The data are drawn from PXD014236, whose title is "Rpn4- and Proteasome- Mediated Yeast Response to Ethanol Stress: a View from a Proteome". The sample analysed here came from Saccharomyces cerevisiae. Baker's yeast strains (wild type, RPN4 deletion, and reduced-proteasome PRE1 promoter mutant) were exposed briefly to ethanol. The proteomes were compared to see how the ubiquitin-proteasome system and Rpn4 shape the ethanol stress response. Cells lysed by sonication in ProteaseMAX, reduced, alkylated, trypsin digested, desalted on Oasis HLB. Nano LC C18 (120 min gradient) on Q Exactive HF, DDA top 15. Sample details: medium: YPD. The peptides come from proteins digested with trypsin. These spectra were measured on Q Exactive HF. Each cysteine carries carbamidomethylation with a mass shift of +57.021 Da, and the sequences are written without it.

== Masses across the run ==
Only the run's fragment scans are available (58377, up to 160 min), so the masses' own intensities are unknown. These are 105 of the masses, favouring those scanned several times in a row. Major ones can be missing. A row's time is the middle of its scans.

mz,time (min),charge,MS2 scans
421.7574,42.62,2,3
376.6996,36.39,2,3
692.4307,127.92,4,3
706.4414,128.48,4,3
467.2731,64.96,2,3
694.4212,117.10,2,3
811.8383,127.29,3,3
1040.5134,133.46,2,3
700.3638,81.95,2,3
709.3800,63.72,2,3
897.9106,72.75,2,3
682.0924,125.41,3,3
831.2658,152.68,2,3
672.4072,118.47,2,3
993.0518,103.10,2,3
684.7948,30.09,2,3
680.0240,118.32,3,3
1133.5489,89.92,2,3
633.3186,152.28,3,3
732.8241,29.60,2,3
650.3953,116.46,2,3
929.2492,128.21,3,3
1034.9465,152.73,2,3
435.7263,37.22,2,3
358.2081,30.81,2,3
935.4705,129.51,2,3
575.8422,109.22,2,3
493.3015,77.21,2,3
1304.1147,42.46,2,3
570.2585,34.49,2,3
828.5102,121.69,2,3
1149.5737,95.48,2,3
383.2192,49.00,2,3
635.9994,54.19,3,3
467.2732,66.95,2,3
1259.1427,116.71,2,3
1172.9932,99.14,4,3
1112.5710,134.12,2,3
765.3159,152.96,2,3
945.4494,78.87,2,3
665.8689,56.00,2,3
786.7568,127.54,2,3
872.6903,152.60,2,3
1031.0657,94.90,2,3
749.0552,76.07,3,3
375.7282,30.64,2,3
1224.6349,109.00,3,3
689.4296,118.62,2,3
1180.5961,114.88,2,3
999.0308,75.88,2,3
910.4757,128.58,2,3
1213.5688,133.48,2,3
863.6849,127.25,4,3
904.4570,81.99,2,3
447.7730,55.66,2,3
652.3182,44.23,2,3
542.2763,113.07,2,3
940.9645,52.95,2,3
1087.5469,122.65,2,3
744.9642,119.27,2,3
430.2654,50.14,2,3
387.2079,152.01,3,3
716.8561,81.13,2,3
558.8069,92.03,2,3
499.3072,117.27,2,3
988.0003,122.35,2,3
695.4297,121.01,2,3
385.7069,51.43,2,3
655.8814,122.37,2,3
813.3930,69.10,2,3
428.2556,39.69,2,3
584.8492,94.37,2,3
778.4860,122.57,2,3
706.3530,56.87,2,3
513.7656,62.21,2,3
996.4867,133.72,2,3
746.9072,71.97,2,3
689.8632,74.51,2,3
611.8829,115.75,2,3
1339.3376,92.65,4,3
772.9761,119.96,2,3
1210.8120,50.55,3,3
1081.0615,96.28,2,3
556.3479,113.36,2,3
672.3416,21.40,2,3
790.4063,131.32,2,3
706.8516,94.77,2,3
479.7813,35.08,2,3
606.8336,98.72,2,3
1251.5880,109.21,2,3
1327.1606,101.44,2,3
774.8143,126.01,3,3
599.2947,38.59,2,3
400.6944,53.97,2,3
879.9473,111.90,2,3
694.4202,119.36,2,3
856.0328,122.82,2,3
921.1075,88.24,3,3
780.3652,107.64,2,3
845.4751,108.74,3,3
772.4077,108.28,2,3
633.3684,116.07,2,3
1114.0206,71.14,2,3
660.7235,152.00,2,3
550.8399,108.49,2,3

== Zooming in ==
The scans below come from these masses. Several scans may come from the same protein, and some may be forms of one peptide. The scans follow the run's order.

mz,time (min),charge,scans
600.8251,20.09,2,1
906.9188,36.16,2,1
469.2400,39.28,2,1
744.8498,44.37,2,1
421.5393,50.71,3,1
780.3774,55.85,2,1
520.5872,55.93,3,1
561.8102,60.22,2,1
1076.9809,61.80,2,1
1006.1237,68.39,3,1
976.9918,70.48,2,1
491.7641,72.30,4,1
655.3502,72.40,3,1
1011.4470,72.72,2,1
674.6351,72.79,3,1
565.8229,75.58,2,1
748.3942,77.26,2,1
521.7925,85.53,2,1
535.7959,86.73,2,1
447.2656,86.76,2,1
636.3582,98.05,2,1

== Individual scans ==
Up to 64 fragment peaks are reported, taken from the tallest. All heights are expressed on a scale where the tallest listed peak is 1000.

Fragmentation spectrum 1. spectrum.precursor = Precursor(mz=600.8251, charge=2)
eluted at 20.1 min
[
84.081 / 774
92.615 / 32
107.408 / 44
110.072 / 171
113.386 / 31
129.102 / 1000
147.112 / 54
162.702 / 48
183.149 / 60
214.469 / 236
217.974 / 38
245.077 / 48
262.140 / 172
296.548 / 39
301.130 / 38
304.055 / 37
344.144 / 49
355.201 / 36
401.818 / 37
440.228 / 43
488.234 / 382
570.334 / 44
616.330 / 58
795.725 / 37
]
Hits:
1) KVEDIKPEDK: fairly confident, 90%
Source protein: Ribosome biogenesis protein MAK21 (MAK21, Q12176)
Peaks accounted for:
84.081 immonium K-17
129.102 y1-18
147.112 y1
262.140 y2
488.234 y4
616.330 y5

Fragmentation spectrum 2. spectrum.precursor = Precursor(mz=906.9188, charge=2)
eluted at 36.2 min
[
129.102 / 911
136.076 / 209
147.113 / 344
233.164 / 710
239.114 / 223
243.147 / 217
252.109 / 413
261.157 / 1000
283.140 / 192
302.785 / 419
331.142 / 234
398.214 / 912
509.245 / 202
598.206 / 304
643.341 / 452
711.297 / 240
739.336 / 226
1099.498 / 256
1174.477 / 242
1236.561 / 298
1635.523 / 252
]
Hits:
1) LFCGVHTDEDIQHNK: fairly confident, 90%
Source protein: Ethanolamine-phosphate cytidylyltransferase (ECT1, P33412)
Peaks accounted for:
129.102 y1-18
147.113 y1
233.164 a2
239.114 int(HT)
243.147 b2-18
252.109 int(HN)
261.157 b2
398.214 y3
509.245 y4-17
1099.498 y9
1174.477 b10
1236.561 y10

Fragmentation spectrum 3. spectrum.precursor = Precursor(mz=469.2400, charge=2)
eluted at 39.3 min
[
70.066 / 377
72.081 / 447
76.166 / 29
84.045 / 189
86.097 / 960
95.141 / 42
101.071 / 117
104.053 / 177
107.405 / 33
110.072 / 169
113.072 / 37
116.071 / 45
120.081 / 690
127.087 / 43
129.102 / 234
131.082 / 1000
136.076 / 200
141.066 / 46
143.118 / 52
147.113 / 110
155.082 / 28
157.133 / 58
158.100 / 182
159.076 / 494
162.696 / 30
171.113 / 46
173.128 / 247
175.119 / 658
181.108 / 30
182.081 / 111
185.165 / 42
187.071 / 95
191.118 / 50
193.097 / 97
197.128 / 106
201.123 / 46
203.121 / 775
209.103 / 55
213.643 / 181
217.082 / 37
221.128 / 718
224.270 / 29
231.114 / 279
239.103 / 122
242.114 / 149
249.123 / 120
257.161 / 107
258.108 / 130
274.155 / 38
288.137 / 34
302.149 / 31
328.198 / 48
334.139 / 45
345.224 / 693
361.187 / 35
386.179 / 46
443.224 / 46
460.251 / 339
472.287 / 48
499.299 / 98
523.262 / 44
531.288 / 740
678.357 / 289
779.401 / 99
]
Hits:
1) SATFADAVR: confident, 99%
Source protein: ATP-dependent RNA helicase DBP5 (DBP5, P20449)
Peaks accounted for:
72.081 immonium V
120.081 immonium F
131.082 a2
141.066 b2-18
143.118 int(AV-28)
159.076 b2
171.113 int(AV)
175.119 y1
187.071 int(AD)
221.128 int(TF-28)
231.114 int(TF-18)
242.114 b3-18
249.123 int(TF)
257.161 y2-17
258.108 int(ADA)
328.198 y3-17
334.139 int(FAD)
345.224 y3
443.224 y4-17
460.251 y4
531.288 y5
678.357 y6
779.401 y7

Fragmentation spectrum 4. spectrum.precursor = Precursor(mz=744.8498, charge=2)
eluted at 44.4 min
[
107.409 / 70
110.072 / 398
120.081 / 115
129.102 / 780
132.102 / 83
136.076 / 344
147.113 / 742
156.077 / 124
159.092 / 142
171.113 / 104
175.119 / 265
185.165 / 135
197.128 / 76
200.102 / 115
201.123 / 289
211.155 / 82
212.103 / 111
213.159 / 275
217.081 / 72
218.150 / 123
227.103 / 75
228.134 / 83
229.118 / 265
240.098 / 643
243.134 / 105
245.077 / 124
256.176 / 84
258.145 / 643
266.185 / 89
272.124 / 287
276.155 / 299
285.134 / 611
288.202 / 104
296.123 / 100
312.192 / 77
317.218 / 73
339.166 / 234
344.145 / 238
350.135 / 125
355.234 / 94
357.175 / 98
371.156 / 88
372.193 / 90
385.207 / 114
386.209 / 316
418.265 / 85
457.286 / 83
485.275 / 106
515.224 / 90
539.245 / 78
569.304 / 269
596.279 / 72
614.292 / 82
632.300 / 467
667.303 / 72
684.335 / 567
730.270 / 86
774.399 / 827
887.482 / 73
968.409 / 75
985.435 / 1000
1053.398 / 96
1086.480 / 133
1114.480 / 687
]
Hits:
1) RVPTDDWDEVEK: confident, 99%
Source protein: ATP-dependent RNA helicase DBP5 (DBP5, P20449)
Peaks accounted for:
129.102 y1-18
147.113 y1
159.092 immonium W
256.176 b2
258.145 y2-18
276.155 y2
344.145 int(DEV)
569.304 b5
667.303 b6-17
684.335 b6
730.270 int(PTDDWD)
968.409 b8-17
985.435 b8
1086.480 a9
1114.480 b9

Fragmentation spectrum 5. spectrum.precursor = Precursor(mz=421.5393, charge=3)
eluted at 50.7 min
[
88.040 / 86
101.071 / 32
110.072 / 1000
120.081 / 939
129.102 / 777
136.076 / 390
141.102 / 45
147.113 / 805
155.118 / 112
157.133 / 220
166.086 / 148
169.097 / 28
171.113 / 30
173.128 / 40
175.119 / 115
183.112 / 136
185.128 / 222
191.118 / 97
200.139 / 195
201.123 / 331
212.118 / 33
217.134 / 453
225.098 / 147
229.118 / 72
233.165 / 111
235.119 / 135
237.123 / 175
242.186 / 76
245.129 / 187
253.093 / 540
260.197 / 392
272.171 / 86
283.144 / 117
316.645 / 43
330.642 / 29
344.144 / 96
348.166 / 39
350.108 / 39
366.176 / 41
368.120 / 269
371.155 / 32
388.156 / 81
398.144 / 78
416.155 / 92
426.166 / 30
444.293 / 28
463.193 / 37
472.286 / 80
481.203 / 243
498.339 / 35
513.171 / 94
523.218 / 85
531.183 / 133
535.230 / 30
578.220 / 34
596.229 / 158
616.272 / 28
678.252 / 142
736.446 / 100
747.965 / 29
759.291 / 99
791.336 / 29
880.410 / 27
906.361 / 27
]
Hits:
1) PFYDHDIDIK: confident, 99%
Source protein: NADP-dependent alcohol dehydrogenase 6 (ADH6, Q04894)
Peaks accounted for:
88.040 immonium D
110.072 immonium H
120.081 immonium F
129.102 y1-18
136.076 immonium Y
147.113 y1
201.123 int(DI-28)
217.134 a2
225.098 int(DH-28)
229.118 int(DI)
242.186 y2-18
245.129 b2
253.093 int(DH)
260.197 y2
330.642 b5^2
344.144 int(DID)
366.176 int(HDI)
368.120 int(DHD)
388.156 b6^2
416.155 int(YDH)
426.166 int(FYD)
481.203 int(DHDI)
523.218 b4
531.183 int(YDHD)

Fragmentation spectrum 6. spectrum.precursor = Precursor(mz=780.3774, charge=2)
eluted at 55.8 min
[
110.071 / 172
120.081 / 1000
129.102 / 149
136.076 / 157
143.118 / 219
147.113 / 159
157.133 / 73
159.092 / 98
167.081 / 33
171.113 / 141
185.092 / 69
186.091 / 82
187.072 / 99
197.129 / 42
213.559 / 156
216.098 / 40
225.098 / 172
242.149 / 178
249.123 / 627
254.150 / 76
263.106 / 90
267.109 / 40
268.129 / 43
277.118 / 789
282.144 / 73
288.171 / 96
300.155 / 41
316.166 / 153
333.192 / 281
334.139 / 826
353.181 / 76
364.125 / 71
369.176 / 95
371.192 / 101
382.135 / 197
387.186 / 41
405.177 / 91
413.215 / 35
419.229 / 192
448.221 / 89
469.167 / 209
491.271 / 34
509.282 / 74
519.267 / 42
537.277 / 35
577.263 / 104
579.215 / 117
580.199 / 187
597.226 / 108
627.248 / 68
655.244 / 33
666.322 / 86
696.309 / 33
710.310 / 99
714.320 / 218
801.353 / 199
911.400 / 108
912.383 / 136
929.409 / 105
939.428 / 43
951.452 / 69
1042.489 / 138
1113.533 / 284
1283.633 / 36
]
Hits:
1) FEGIAIQSHEDWK: confident, 99%
Source protein: NADP-dependent alcohol dehydrogenase 6 (ADH6, Q04894)
Peaks accounted for:
110.071 immonium H
120.081 immonium F
129.102 y1-18
143.118 int(GI-28)
147.113 y1
159.092 immonium W
171.113 int(GI)
187.072 int(EG)
216.098 int(QS)
225.098 int(SH)
242.149 int(IQ)
249.123 a2
267.109 int(HE)
277.118 b2
282.144 int(EGI-18)
300.155 int(EGI)
316.166 y2-17
333.192 y2
334.139 b3
364.125 int(HED-18)
371.192 int(EGIA)
382.135 int(HED)
448.221 y3
469.167 int(SHED)
577.263 y4
696.309 y5-18
714.320 y5
801.353 y6
911.400 y7-18
912.383 y7-17
929.409 y7
1042.489 y8
1113.533 y9
1283.633 y11

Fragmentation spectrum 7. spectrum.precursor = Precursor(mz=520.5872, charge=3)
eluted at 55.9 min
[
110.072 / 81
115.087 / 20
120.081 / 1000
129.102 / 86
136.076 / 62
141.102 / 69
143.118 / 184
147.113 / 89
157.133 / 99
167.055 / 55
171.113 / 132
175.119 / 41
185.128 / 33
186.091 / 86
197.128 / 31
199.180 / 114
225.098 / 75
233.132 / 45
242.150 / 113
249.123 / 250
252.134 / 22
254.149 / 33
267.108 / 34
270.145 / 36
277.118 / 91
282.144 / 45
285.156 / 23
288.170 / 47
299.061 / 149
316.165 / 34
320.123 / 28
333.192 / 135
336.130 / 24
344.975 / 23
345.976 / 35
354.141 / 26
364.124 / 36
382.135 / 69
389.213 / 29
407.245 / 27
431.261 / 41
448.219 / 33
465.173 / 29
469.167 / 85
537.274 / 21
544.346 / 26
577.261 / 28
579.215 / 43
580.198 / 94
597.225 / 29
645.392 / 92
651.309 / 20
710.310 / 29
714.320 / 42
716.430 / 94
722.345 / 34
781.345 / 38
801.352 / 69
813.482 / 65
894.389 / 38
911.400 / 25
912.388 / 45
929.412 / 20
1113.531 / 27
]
Same neutral mass as scan 6, at another charge and at about the same time. Recurring here: that scan's y1, y2, y3, y4, y5, y6, y7 and y9.
Hits:
1) FEGIAIQSHEDWK: confident, 99%
Source protein: NADP-dependent alcohol dehydrogenase 6 (ADH6, Q04894)
Peaks accounted for:
110.072 immonium H
120.081 immonium F
129.102 y1-18
143.118 int(GI-28)
147.113 y1
157.133 int(IA-28)
171.113 int(GI)
185.128 int(IA)
225.098 int(SH)
242.150 int(IQ)
249.123 a2
267.108 int(HE)
277.118 b2
316.165 y2-17
333.192 y2
336.130 int(SHE-18)
354.141 int(SHE)
364.124 int(HED-18)
382.135 int(HED)
448.219 y3
469.167 int(SHED)
577.261 y4
714.320 y5
801.352 y6
911.400 y7-18
912.388 y7-17
929.412 y7
1113.531 y9
Another precursor seems to contribute: IIPATINGLK (2+, m/z 520.33): y4 431.261, y5 544.346, y6 645.392, y7 716.430, y8 813.482

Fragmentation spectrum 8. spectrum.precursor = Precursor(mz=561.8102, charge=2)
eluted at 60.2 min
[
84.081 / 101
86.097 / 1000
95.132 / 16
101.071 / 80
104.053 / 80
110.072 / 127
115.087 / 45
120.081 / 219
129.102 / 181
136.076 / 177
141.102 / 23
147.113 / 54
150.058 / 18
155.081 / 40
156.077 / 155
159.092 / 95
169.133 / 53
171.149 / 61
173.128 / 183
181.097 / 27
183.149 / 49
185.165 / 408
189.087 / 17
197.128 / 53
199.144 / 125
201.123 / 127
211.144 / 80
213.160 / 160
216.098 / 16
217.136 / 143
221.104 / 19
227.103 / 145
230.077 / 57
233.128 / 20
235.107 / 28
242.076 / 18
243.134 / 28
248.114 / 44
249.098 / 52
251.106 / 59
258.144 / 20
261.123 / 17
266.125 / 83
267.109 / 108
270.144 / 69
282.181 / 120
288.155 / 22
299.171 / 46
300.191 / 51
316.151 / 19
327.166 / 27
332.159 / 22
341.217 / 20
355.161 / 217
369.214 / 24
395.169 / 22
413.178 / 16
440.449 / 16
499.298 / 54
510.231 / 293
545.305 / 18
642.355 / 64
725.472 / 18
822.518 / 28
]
Hits:
1) IVSISIPEQH: confident, 98%
Source protein: NADP-dependent alcohol dehydrogenase 6 (ADH6, Q04894)
Peaks accounted for:
86.097 immonium L/I
101.071 immonium Q
110.072 immonium H
156.077 y1
173.128 int(SI-28)
183.149 int(IP-28)
185.165 a2
201.123 int(SI)
211.144 int(IP)
213.160 b2
227.103 int(PE)
266.125 y2-18
267.109 y2-17
270.144 int(SIS-18)
282.181 b3-18
288.155 int(SIS)
300.191 b3
355.161 int(PEQ)
395.169 y3-18
413.178 y3
510.231 y4

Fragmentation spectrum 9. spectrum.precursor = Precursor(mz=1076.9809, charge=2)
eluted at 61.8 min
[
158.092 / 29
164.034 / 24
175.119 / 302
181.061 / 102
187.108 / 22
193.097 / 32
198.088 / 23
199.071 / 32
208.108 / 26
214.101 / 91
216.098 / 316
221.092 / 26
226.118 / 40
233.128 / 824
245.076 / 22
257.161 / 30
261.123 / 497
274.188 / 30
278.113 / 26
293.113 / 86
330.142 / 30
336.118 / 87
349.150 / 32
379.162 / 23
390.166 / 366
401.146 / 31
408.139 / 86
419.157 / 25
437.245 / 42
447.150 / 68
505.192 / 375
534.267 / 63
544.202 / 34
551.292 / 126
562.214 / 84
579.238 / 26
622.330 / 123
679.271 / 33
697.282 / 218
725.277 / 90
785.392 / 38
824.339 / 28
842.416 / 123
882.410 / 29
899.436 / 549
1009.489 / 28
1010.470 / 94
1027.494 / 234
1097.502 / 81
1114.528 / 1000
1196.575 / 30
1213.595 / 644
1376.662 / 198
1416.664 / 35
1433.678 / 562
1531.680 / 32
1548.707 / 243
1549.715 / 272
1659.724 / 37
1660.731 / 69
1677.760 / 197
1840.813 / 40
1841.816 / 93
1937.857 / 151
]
Hits:
1) SQPYEDGYVSQGGYANYVR: confident, 99%
Source protein: NADP-dependent alcohol dehydrogenase 6 (ADH6, Q04894)
Peaks accounted for:
158.092 y1-17
175.119 y1
187.108 int(VS)
193.097 int(GY-28)
198.088 b2-18
199.071 b2-17
216.098 b2
221.092 int(GY)
226.118 int(QP)
233.128 int(PY-28)
245.076 int(ED)
257.161 y2-17
261.123 int(PY)
274.188 y2
278.113 int(NY)
293.113 int(YE)
330.142 int(SQGG)
336.118 int(DGY)
349.150 int(YAN)
390.166 int(PYE)
408.139 int(YED)
437.245 y3
505.192 int(PYED)
534.267 y4-17
551.292 y4
562.214 int(PYEDG)
622.330 y5
725.277 int(PYEDGY)
785.392 y6
842.416 y7
882.410 y8-17
899.436 y8
1010.470 y9-17
1027.494 y9
1097.502 y10-17
1114.528 y10
1196.575 y11-17
1213.595 y11
1376.662 y12
1416.664 y13-17
1433.678 y13
1531.680 y14-17
1548.707 y14
1549.715 y14 M+1
1660.731 y15-17
1677.760 y15
1840.813 y16
1937.857 y17

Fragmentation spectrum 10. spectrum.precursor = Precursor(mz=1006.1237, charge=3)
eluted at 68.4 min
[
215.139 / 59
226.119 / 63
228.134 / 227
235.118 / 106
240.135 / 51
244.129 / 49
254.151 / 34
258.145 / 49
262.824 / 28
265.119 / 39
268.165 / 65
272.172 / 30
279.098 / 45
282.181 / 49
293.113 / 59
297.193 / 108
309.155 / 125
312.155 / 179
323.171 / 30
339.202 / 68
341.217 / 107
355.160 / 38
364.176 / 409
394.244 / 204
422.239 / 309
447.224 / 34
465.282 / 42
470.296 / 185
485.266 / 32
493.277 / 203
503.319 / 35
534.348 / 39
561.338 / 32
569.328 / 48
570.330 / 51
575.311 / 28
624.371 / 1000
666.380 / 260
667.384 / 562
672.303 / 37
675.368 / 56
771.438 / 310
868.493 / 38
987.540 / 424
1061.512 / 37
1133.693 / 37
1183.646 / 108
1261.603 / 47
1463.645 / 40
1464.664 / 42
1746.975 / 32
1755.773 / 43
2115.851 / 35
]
Hits:
1) NLLTNTPVDYEYESDAEEEQGDKDIK via the M+1 peak: fairly confident, 90%
Source protein: Ribosome biogenesis protein MAK21 (MAK21, Q12176)
Peaks accounted for:
228.134 b2
341.217 b3
503.319 y4
675.368 y6
1061.512 y9
1261.603 y11
1463.645 y13
1755.773 y15

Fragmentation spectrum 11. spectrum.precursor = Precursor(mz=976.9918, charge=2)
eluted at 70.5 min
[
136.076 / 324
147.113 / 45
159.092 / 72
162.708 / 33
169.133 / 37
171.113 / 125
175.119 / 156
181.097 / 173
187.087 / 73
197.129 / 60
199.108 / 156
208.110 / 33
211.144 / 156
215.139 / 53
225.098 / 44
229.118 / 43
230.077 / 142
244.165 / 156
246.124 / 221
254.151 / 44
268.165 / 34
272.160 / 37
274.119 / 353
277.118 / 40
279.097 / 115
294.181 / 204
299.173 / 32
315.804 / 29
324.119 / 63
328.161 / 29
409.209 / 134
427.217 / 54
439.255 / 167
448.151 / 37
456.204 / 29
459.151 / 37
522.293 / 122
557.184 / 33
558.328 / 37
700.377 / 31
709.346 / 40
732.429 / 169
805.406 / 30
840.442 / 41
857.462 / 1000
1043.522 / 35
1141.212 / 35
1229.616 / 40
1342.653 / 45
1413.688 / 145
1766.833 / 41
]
Hits:
1) DLPTLANGQADPATYIHR: fairly confident, 90%
Source protein: ATP-dependent RNA helicase DBP5 (DBP5, P20449)
Peaks accounted for:
136.076 immonium Y
175.119 y1
229.118 b2
299.173 int(LAN)
409.209 b4-18
427.217 b4
522.293 b5-18
805.406 y15-18^2
840.442 y7-17
857.462 y7
1043.522 y9
1342.653 y12
1413.688 y13

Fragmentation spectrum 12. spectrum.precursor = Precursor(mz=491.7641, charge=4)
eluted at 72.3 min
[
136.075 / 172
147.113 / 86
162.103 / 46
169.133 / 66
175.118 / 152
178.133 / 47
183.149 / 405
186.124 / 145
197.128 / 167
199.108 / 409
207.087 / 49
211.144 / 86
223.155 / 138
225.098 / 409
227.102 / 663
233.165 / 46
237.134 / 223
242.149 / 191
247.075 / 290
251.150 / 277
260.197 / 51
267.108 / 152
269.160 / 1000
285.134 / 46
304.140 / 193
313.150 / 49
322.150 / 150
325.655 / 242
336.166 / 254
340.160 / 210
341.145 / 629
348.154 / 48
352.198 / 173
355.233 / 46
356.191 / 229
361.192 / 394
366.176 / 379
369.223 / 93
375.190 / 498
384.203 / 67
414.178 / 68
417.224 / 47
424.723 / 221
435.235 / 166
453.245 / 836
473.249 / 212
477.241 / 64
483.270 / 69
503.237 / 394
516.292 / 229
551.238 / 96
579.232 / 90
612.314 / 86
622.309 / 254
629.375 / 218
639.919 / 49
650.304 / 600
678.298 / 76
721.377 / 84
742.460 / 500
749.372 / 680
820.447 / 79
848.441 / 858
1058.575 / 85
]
Hits:
1) VHEHFVVPIPENIPSHL: confident, 99%
Source protein: NADP-dependent alcohol dehydrogenase 6 (ADH6, Q04894)
Peaks accounted for:
169.133 int(VP-28)
183.149 int(PI-28)
197.128 int(VP)
199.108 int(PE-28)
207.087 int(SH-18)
211.144 int(PI)
225.098 int(SH)
227.102 int(PE)
237.134 b2
251.150 y2-18
267.108 int(HE)
269.160 y2
285.134 int(HF)
304.140 int(PSH-18)
322.150 int(PSH)
325.655 b5^2
341.145 int(PEN)
356.191 y3
366.176 b3
375.190 b6^2
384.203 int(HFV)
414.178 int(EHF)
424.723 b7^2
435.235 y4-18
453.245 y4
473.249 b8^2
483.270 int(HFVV)
503.237 b4
551.238 int(HEHF)
622.309 a5
650.304 b5
721.377 a6
749.372 b6
820.447 a7
848.441 b7
1058.575 b9

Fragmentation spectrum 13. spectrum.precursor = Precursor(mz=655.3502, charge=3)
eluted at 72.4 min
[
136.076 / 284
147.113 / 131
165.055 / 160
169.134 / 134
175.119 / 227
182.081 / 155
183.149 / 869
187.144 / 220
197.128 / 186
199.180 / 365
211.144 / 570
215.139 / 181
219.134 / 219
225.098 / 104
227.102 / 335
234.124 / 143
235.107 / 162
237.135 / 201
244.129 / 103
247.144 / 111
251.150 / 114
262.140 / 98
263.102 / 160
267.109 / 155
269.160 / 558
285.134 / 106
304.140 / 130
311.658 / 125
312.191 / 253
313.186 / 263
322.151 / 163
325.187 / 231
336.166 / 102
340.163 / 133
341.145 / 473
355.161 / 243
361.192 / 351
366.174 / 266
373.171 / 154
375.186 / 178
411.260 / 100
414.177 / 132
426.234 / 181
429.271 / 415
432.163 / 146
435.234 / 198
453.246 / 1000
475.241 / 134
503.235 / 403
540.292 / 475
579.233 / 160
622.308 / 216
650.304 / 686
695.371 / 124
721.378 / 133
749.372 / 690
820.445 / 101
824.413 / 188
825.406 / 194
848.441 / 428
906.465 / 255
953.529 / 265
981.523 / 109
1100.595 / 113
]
The same neutral mass as scan 12, in a different charge state and at about the same time. Shared peaks include that scan's b3, b4, b5, b6, b6^2, b7, y2 and y4.
Hits:
1) VHEHFVVPIPENIPSHL: confident, 99%
Source protein: NADP-dependent alcohol dehydrogenase 6 (ADH6, Q04894)
Peaks accounted for:
237.135 b2
251.150 y2-18
269.160 y2
304.140 int(PSH-18)
322.151 int(PSH)
325.187 int(NIP)
341.145 int(PEN)
366.174 b3
375.186 b6^2
414.177 int(EHF)
435.234 y4-18
453.246 y4
475.241 a4
503.235 b4
622.308 a5
650.304 b5
721.378 a6
749.372 b6
820.445 a7
848.441 b7
906.465 y8

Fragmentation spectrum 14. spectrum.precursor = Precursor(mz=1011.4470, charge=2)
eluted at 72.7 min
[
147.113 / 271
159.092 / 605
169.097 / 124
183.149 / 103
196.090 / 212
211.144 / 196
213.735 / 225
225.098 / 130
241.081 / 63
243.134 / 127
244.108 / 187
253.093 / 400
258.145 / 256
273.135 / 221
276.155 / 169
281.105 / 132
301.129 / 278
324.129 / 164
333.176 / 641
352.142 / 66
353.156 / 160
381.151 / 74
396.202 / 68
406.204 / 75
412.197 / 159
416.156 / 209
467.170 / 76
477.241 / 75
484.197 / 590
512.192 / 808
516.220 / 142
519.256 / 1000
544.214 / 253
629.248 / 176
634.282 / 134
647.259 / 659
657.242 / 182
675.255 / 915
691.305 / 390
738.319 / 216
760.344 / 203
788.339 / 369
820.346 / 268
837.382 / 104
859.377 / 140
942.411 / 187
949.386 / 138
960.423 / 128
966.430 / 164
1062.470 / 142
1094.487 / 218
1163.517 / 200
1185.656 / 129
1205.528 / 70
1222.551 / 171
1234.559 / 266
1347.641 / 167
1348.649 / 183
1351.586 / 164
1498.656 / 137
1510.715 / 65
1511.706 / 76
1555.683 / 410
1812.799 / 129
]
Hits:
1) MGADHYIATLEEGDWGEK: confident, 99%
Source protein: NADP-dependent alcohol dehydrogenase 6 (ADH6, Q04894)
Peaks accounted for:
147.113 y1
159.092 immonium W
225.098 int(DH-28)
243.134 int(LE)
244.108 int(WG)
253.093 int(DH)
258.145 y2-18
273.135 int(HY-28)
276.155 y2
301.129 int(HY)
324.129 int(ADH)
333.176 y3
381.151 int(GADH)
416.156 int(DHY)
484.197 a5
512.192 b5
519.256 y4
634.282 y5
647.259 a6
657.242 b6-18
675.255 b6
691.305 y6
760.344 a7
788.339 b7
820.346 y7
859.377 b8
942.411 b9-18
949.386 y8
960.423 b9
1062.470 y9
1163.517 y10
1234.559 y11
1347.641 y12
1348.649 y12 M+1
1510.715 y13
1511.706 y13 M+1

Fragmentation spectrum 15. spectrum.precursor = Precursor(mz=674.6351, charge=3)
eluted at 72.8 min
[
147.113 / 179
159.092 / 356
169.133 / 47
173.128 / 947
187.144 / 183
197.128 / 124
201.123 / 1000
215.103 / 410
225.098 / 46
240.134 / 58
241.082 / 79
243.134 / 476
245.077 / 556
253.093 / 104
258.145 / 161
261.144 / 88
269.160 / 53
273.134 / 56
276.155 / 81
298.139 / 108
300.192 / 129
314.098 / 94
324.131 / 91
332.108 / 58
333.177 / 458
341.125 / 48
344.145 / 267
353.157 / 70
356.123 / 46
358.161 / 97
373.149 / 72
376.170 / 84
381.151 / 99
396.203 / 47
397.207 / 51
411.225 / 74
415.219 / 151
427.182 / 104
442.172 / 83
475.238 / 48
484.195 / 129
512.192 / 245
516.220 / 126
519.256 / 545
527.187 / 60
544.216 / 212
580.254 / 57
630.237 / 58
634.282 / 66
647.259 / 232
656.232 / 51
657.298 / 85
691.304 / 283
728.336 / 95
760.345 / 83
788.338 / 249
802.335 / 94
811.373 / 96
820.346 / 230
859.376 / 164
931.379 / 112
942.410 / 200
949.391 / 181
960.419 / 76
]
The same neutral mass as scan 14, in a different charge state and at about the same time. Recurring here: scan 14's y1, y2, y3, y4, y5, y6, y7 and y8.
Hits:
1) MGADHYIATLEEGDWGEK: confident, 99%
Source protein: NADP-dependent alcohol dehydrogenase 6 (ADH6, Q04894)
Peaks accounted for:
147.113 y1
159.092 immonium W
258.145 y2-18
276.155 y2
324.131 int(ADH)
333.177 y3
373.149 int(WGE)
381.151 int(GADH)
415.219 int(ATLE)
484.195 a5
512.192 b5
519.256 y4
634.282 y5
657.298 b12-18^2
691.304 y6
760.345 a7
788.338 b7
802.335 y7-18
820.346 y7
859.376 b8
931.379 y8-18
942.410 b9-18
949.391 y8
960.419 b9

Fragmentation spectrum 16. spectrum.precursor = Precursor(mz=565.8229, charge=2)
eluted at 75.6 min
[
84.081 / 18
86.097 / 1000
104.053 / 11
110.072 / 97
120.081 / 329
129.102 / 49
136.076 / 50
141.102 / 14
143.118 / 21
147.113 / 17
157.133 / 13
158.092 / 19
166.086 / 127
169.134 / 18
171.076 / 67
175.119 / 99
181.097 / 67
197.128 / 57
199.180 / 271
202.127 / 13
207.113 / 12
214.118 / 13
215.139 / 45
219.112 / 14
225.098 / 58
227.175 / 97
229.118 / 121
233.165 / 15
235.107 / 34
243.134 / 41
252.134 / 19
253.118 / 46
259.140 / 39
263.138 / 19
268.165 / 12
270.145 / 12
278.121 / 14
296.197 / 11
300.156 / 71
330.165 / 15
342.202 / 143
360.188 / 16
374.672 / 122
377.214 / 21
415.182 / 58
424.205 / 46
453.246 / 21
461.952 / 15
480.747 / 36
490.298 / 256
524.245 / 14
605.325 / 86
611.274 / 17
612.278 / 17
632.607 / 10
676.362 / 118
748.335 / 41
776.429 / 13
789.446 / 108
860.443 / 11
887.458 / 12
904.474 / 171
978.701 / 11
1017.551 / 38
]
Hits:
1) ILDLADITTR: confident, 99%
Source protein: Aromatic amino acid aminotransferase 2 (ARO9, P38840)
Peaks accounted for:
86.097 immonium L/I
158.092 y1-17
175.119 y1
197.128 int(IT-18)
199.180 a2
215.139 int(IT)
227.175 b2
229.118 int(LD)
259.140 y2-17
300.156 int(DLA)
330.165 int(DIT)
342.202 b3
360.188 y3-17
377.214 y3
415.182 int(DLAD)
490.298 y4
605.325 y5
676.362 y6
789.446 y7
904.474 y8
1017.551 y9

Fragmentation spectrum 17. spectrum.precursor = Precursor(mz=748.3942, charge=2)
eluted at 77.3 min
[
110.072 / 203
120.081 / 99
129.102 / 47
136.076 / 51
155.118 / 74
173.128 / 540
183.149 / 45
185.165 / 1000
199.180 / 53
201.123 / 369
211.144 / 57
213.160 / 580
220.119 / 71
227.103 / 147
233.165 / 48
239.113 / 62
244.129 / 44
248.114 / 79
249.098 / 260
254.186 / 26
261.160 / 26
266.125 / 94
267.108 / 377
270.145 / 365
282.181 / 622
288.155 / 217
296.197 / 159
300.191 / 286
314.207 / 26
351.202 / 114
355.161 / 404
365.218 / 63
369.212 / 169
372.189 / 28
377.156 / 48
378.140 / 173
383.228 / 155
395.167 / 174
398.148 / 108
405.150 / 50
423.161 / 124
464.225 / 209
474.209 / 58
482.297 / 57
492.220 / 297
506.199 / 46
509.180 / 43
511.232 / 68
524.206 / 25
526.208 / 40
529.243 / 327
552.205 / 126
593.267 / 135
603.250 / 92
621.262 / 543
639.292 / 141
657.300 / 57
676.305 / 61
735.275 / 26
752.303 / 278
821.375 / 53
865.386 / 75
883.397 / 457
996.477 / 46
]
Compared with scan 8, this peptide measures about 373.17 Da heavier. Recurring here: scan 8's b2 and b3. Shifted by that mass: that scan's y1 to 529.243 (y4 here), y4 to 883.397 (y7 here).
Hits:
1) IVSISIPEQHEML: confident, 99%
Source protein: NADP-dependent alcohol dehydrogenase 6 (ADH6, Q04894)
Peaks accounted for:
110.072 immonium H
185.165 a2
213.160 b2
270.145 int(SIS-18)
282.181 b3-18
288.155 int(SIS)
296.197 int(ISI-18)
300.191 b3
314.207 int(ISI)
355.161 int(PEQ)
377.156 int(EQH-18)
395.167 int(EQH)
398.148 int(HEM)
482.297 b5-18
492.220 int(PEQH)
511.232 y4-18
524.206 int(EQHE)
526.208 int(QHEM)
529.243 y4
621.262 int(PEQHE)
639.292 y5-18
657.300 y5
752.303 int(PEQHEM)
865.386 y7-18
883.397 y7
996.477 y8

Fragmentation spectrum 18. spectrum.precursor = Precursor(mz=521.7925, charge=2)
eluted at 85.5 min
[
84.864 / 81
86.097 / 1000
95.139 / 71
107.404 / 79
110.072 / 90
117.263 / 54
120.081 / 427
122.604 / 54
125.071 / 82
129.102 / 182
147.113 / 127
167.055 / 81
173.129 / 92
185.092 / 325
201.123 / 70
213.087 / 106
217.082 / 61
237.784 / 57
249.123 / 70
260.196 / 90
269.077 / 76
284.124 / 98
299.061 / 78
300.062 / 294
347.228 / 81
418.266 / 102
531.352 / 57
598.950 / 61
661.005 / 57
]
Hits:
1) DPADLLASLK: confident, 99%
Source protein: ATP-dependent RNA helicase DBP5 (DBP5, P20449)
Peaks accounted for:
86.097 immonium L/I
129.102 y1-18
147.113 y1
173.129 int(SL-28)
185.092 a2
201.123 int(SL)
213.087 b2
260.196 y2
284.124 b3
347.228 y3
418.266 y4
531.352 y5

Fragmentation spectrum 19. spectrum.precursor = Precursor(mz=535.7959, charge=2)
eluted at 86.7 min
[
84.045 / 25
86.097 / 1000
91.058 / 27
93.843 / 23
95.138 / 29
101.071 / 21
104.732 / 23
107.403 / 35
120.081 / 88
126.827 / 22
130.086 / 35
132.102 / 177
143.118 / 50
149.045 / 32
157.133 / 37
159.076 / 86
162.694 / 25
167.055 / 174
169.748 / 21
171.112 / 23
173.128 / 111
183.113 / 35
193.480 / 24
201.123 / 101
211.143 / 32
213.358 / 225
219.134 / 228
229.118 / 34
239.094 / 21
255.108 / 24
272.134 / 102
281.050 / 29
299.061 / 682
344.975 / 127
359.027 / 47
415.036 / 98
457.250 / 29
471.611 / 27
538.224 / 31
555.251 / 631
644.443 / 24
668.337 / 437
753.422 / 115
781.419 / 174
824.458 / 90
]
Hits:
1) RDPADLLASL: confident, 99%
Source protein: ATP-dependent RNA helicase DBP5 (DBP5, P20449)
Peaks accounted for:
86.097 immonium L/I
132.102 y1
159.076 int(AS)
201.123 y2-18
219.134 y2
229.118 int(DL)
255.108 b2-17
272.134 b2
538.224 b5-17
555.251 b5
668.337 b6
753.422 a7
781.419 b7

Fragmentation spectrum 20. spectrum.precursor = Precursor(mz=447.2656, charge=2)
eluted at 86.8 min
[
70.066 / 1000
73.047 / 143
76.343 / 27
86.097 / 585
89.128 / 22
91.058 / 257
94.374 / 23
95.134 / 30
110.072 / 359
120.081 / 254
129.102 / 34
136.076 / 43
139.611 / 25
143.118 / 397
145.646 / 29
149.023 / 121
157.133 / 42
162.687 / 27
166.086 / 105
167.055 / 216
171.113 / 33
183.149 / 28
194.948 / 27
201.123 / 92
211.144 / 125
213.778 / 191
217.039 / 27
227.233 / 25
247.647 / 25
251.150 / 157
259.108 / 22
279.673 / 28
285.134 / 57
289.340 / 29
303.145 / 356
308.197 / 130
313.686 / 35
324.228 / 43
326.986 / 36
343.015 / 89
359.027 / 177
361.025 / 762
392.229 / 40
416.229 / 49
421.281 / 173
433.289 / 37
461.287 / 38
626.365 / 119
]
Hits:
1) GLPPLLHF: leaning, 65%
2) anything else: doubtful, 35%
Source protein: Aromatic amino acid aminotransferase 2 (ARO9, P38840), if the peptide is right
Peaks accounted for:
70.066 immonium P
86.097 immonium L/I
110.072 immonium H
120.081 immonium F
143.118 a2
166.086 y1
171.113 b2
183.149 int(LP-28)
211.144 int(LP)
251.150 int(LH)
285.134 y2-18
303.145 y2
308.197 int(LPP)
313.686 y5^2
324.228 int(PLL)
416.229 y3
421.281 int(LPPL)
461.287 int(PLLH)
626.365 y5

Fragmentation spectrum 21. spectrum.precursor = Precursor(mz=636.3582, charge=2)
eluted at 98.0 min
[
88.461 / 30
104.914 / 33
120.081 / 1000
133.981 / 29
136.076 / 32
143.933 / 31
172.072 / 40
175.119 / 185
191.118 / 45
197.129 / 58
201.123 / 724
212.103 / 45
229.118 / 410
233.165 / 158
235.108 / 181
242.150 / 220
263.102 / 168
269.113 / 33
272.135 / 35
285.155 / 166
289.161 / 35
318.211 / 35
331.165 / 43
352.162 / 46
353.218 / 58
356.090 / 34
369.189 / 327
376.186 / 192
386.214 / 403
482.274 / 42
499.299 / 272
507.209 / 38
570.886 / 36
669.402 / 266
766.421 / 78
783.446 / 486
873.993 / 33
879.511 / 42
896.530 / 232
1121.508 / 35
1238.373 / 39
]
Hits:
1) DLFLNGLLPNR: confident, 99%
Source protein: Ribosome biogenesis protein MAK21 (MAK21, Q12176)
Peaks accounted for:
120.081 immonium F
172.072 int(NG)
175.119 y1
201.123 a2
212.103 int(PN)
229.118 b2
272.135 y2-17
285.155 int(LNG)
289.161 y2
369.189 y3-17
376.186 b3
386.214 y3
482.274 y4-17
499.299 y4
669.402 y6
766.421 y7-17
783.446 y7
879.511 y8-17
896.530 y8

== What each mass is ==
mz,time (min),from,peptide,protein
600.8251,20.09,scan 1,KVEDIKPEDK,MAK21
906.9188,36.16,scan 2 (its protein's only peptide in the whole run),LFCGVHTDEDIQHNK,ECT1 (rests on one peptide)
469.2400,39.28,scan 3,SATFADAVR,DBP5
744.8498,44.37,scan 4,RVPTDDWDEVEK,DBP5
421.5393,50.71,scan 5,PFYDHDIDIK,ADH6
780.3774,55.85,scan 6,FEGIAIQSHEDWK,ADH6
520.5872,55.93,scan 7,FEGIAIQSHEDWK,ADH6
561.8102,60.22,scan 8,IVSISIPEQH,ADH6
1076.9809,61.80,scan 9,SQPYEDGYVSQGGYANYVR,ADH6
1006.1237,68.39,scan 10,NLLTNTPVDYEYESDAEEEQGDKDIK via the M+1 peak,MAK21
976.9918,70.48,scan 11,DLPTLANGQADPATYIHR,DBP5
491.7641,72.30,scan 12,VHEHFVVPIPENIPSHL,ADH6
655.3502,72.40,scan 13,VHEHFVVPIPENIPSHL,ADH6
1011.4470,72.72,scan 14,MGADHYIATLEEGDWGEK,ADH6
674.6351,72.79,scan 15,MGADHYIATLEEGDWGEK,ADH6
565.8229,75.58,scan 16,ILDLADITTR,ARO9
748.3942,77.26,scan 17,IVSISIPEQHEML,ADH6
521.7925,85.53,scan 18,DPADLLASLK,DBP5
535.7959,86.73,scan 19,RDPADLLASL,DBP5
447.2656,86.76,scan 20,GLPPLLHF (uncertain),"ARO9, if the peptide is right"
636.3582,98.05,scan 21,DLFLNGLLPNR,MAK21

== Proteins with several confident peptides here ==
- Scans 1, 10 and 21: 3 peptides of Ribosome biogenesis protein MAK21 (MAK21, Q12176). These scans cover residues 329-339, 697-722 and 842-851 of its 1025 residues.
- Scans 3, 4, 11, 18 and 19: 5 peptides of ATP-dependent RNA helicase DBP5 (DBP5, P20449). These scans cover residues 6-16, 271-279, 406-423 and 463-474 of its 482 residues.
- Scans 5, 6, 7, 8, 9, 12, 13, 14, 15 and 17: 7 peptides of NADP-dependent alcohol dehydrogenase 6 (ADH6, Q04894). These scans cover residues 7-19, 30-39, 122-157, 222-239 and 272-284 of its 360 residues.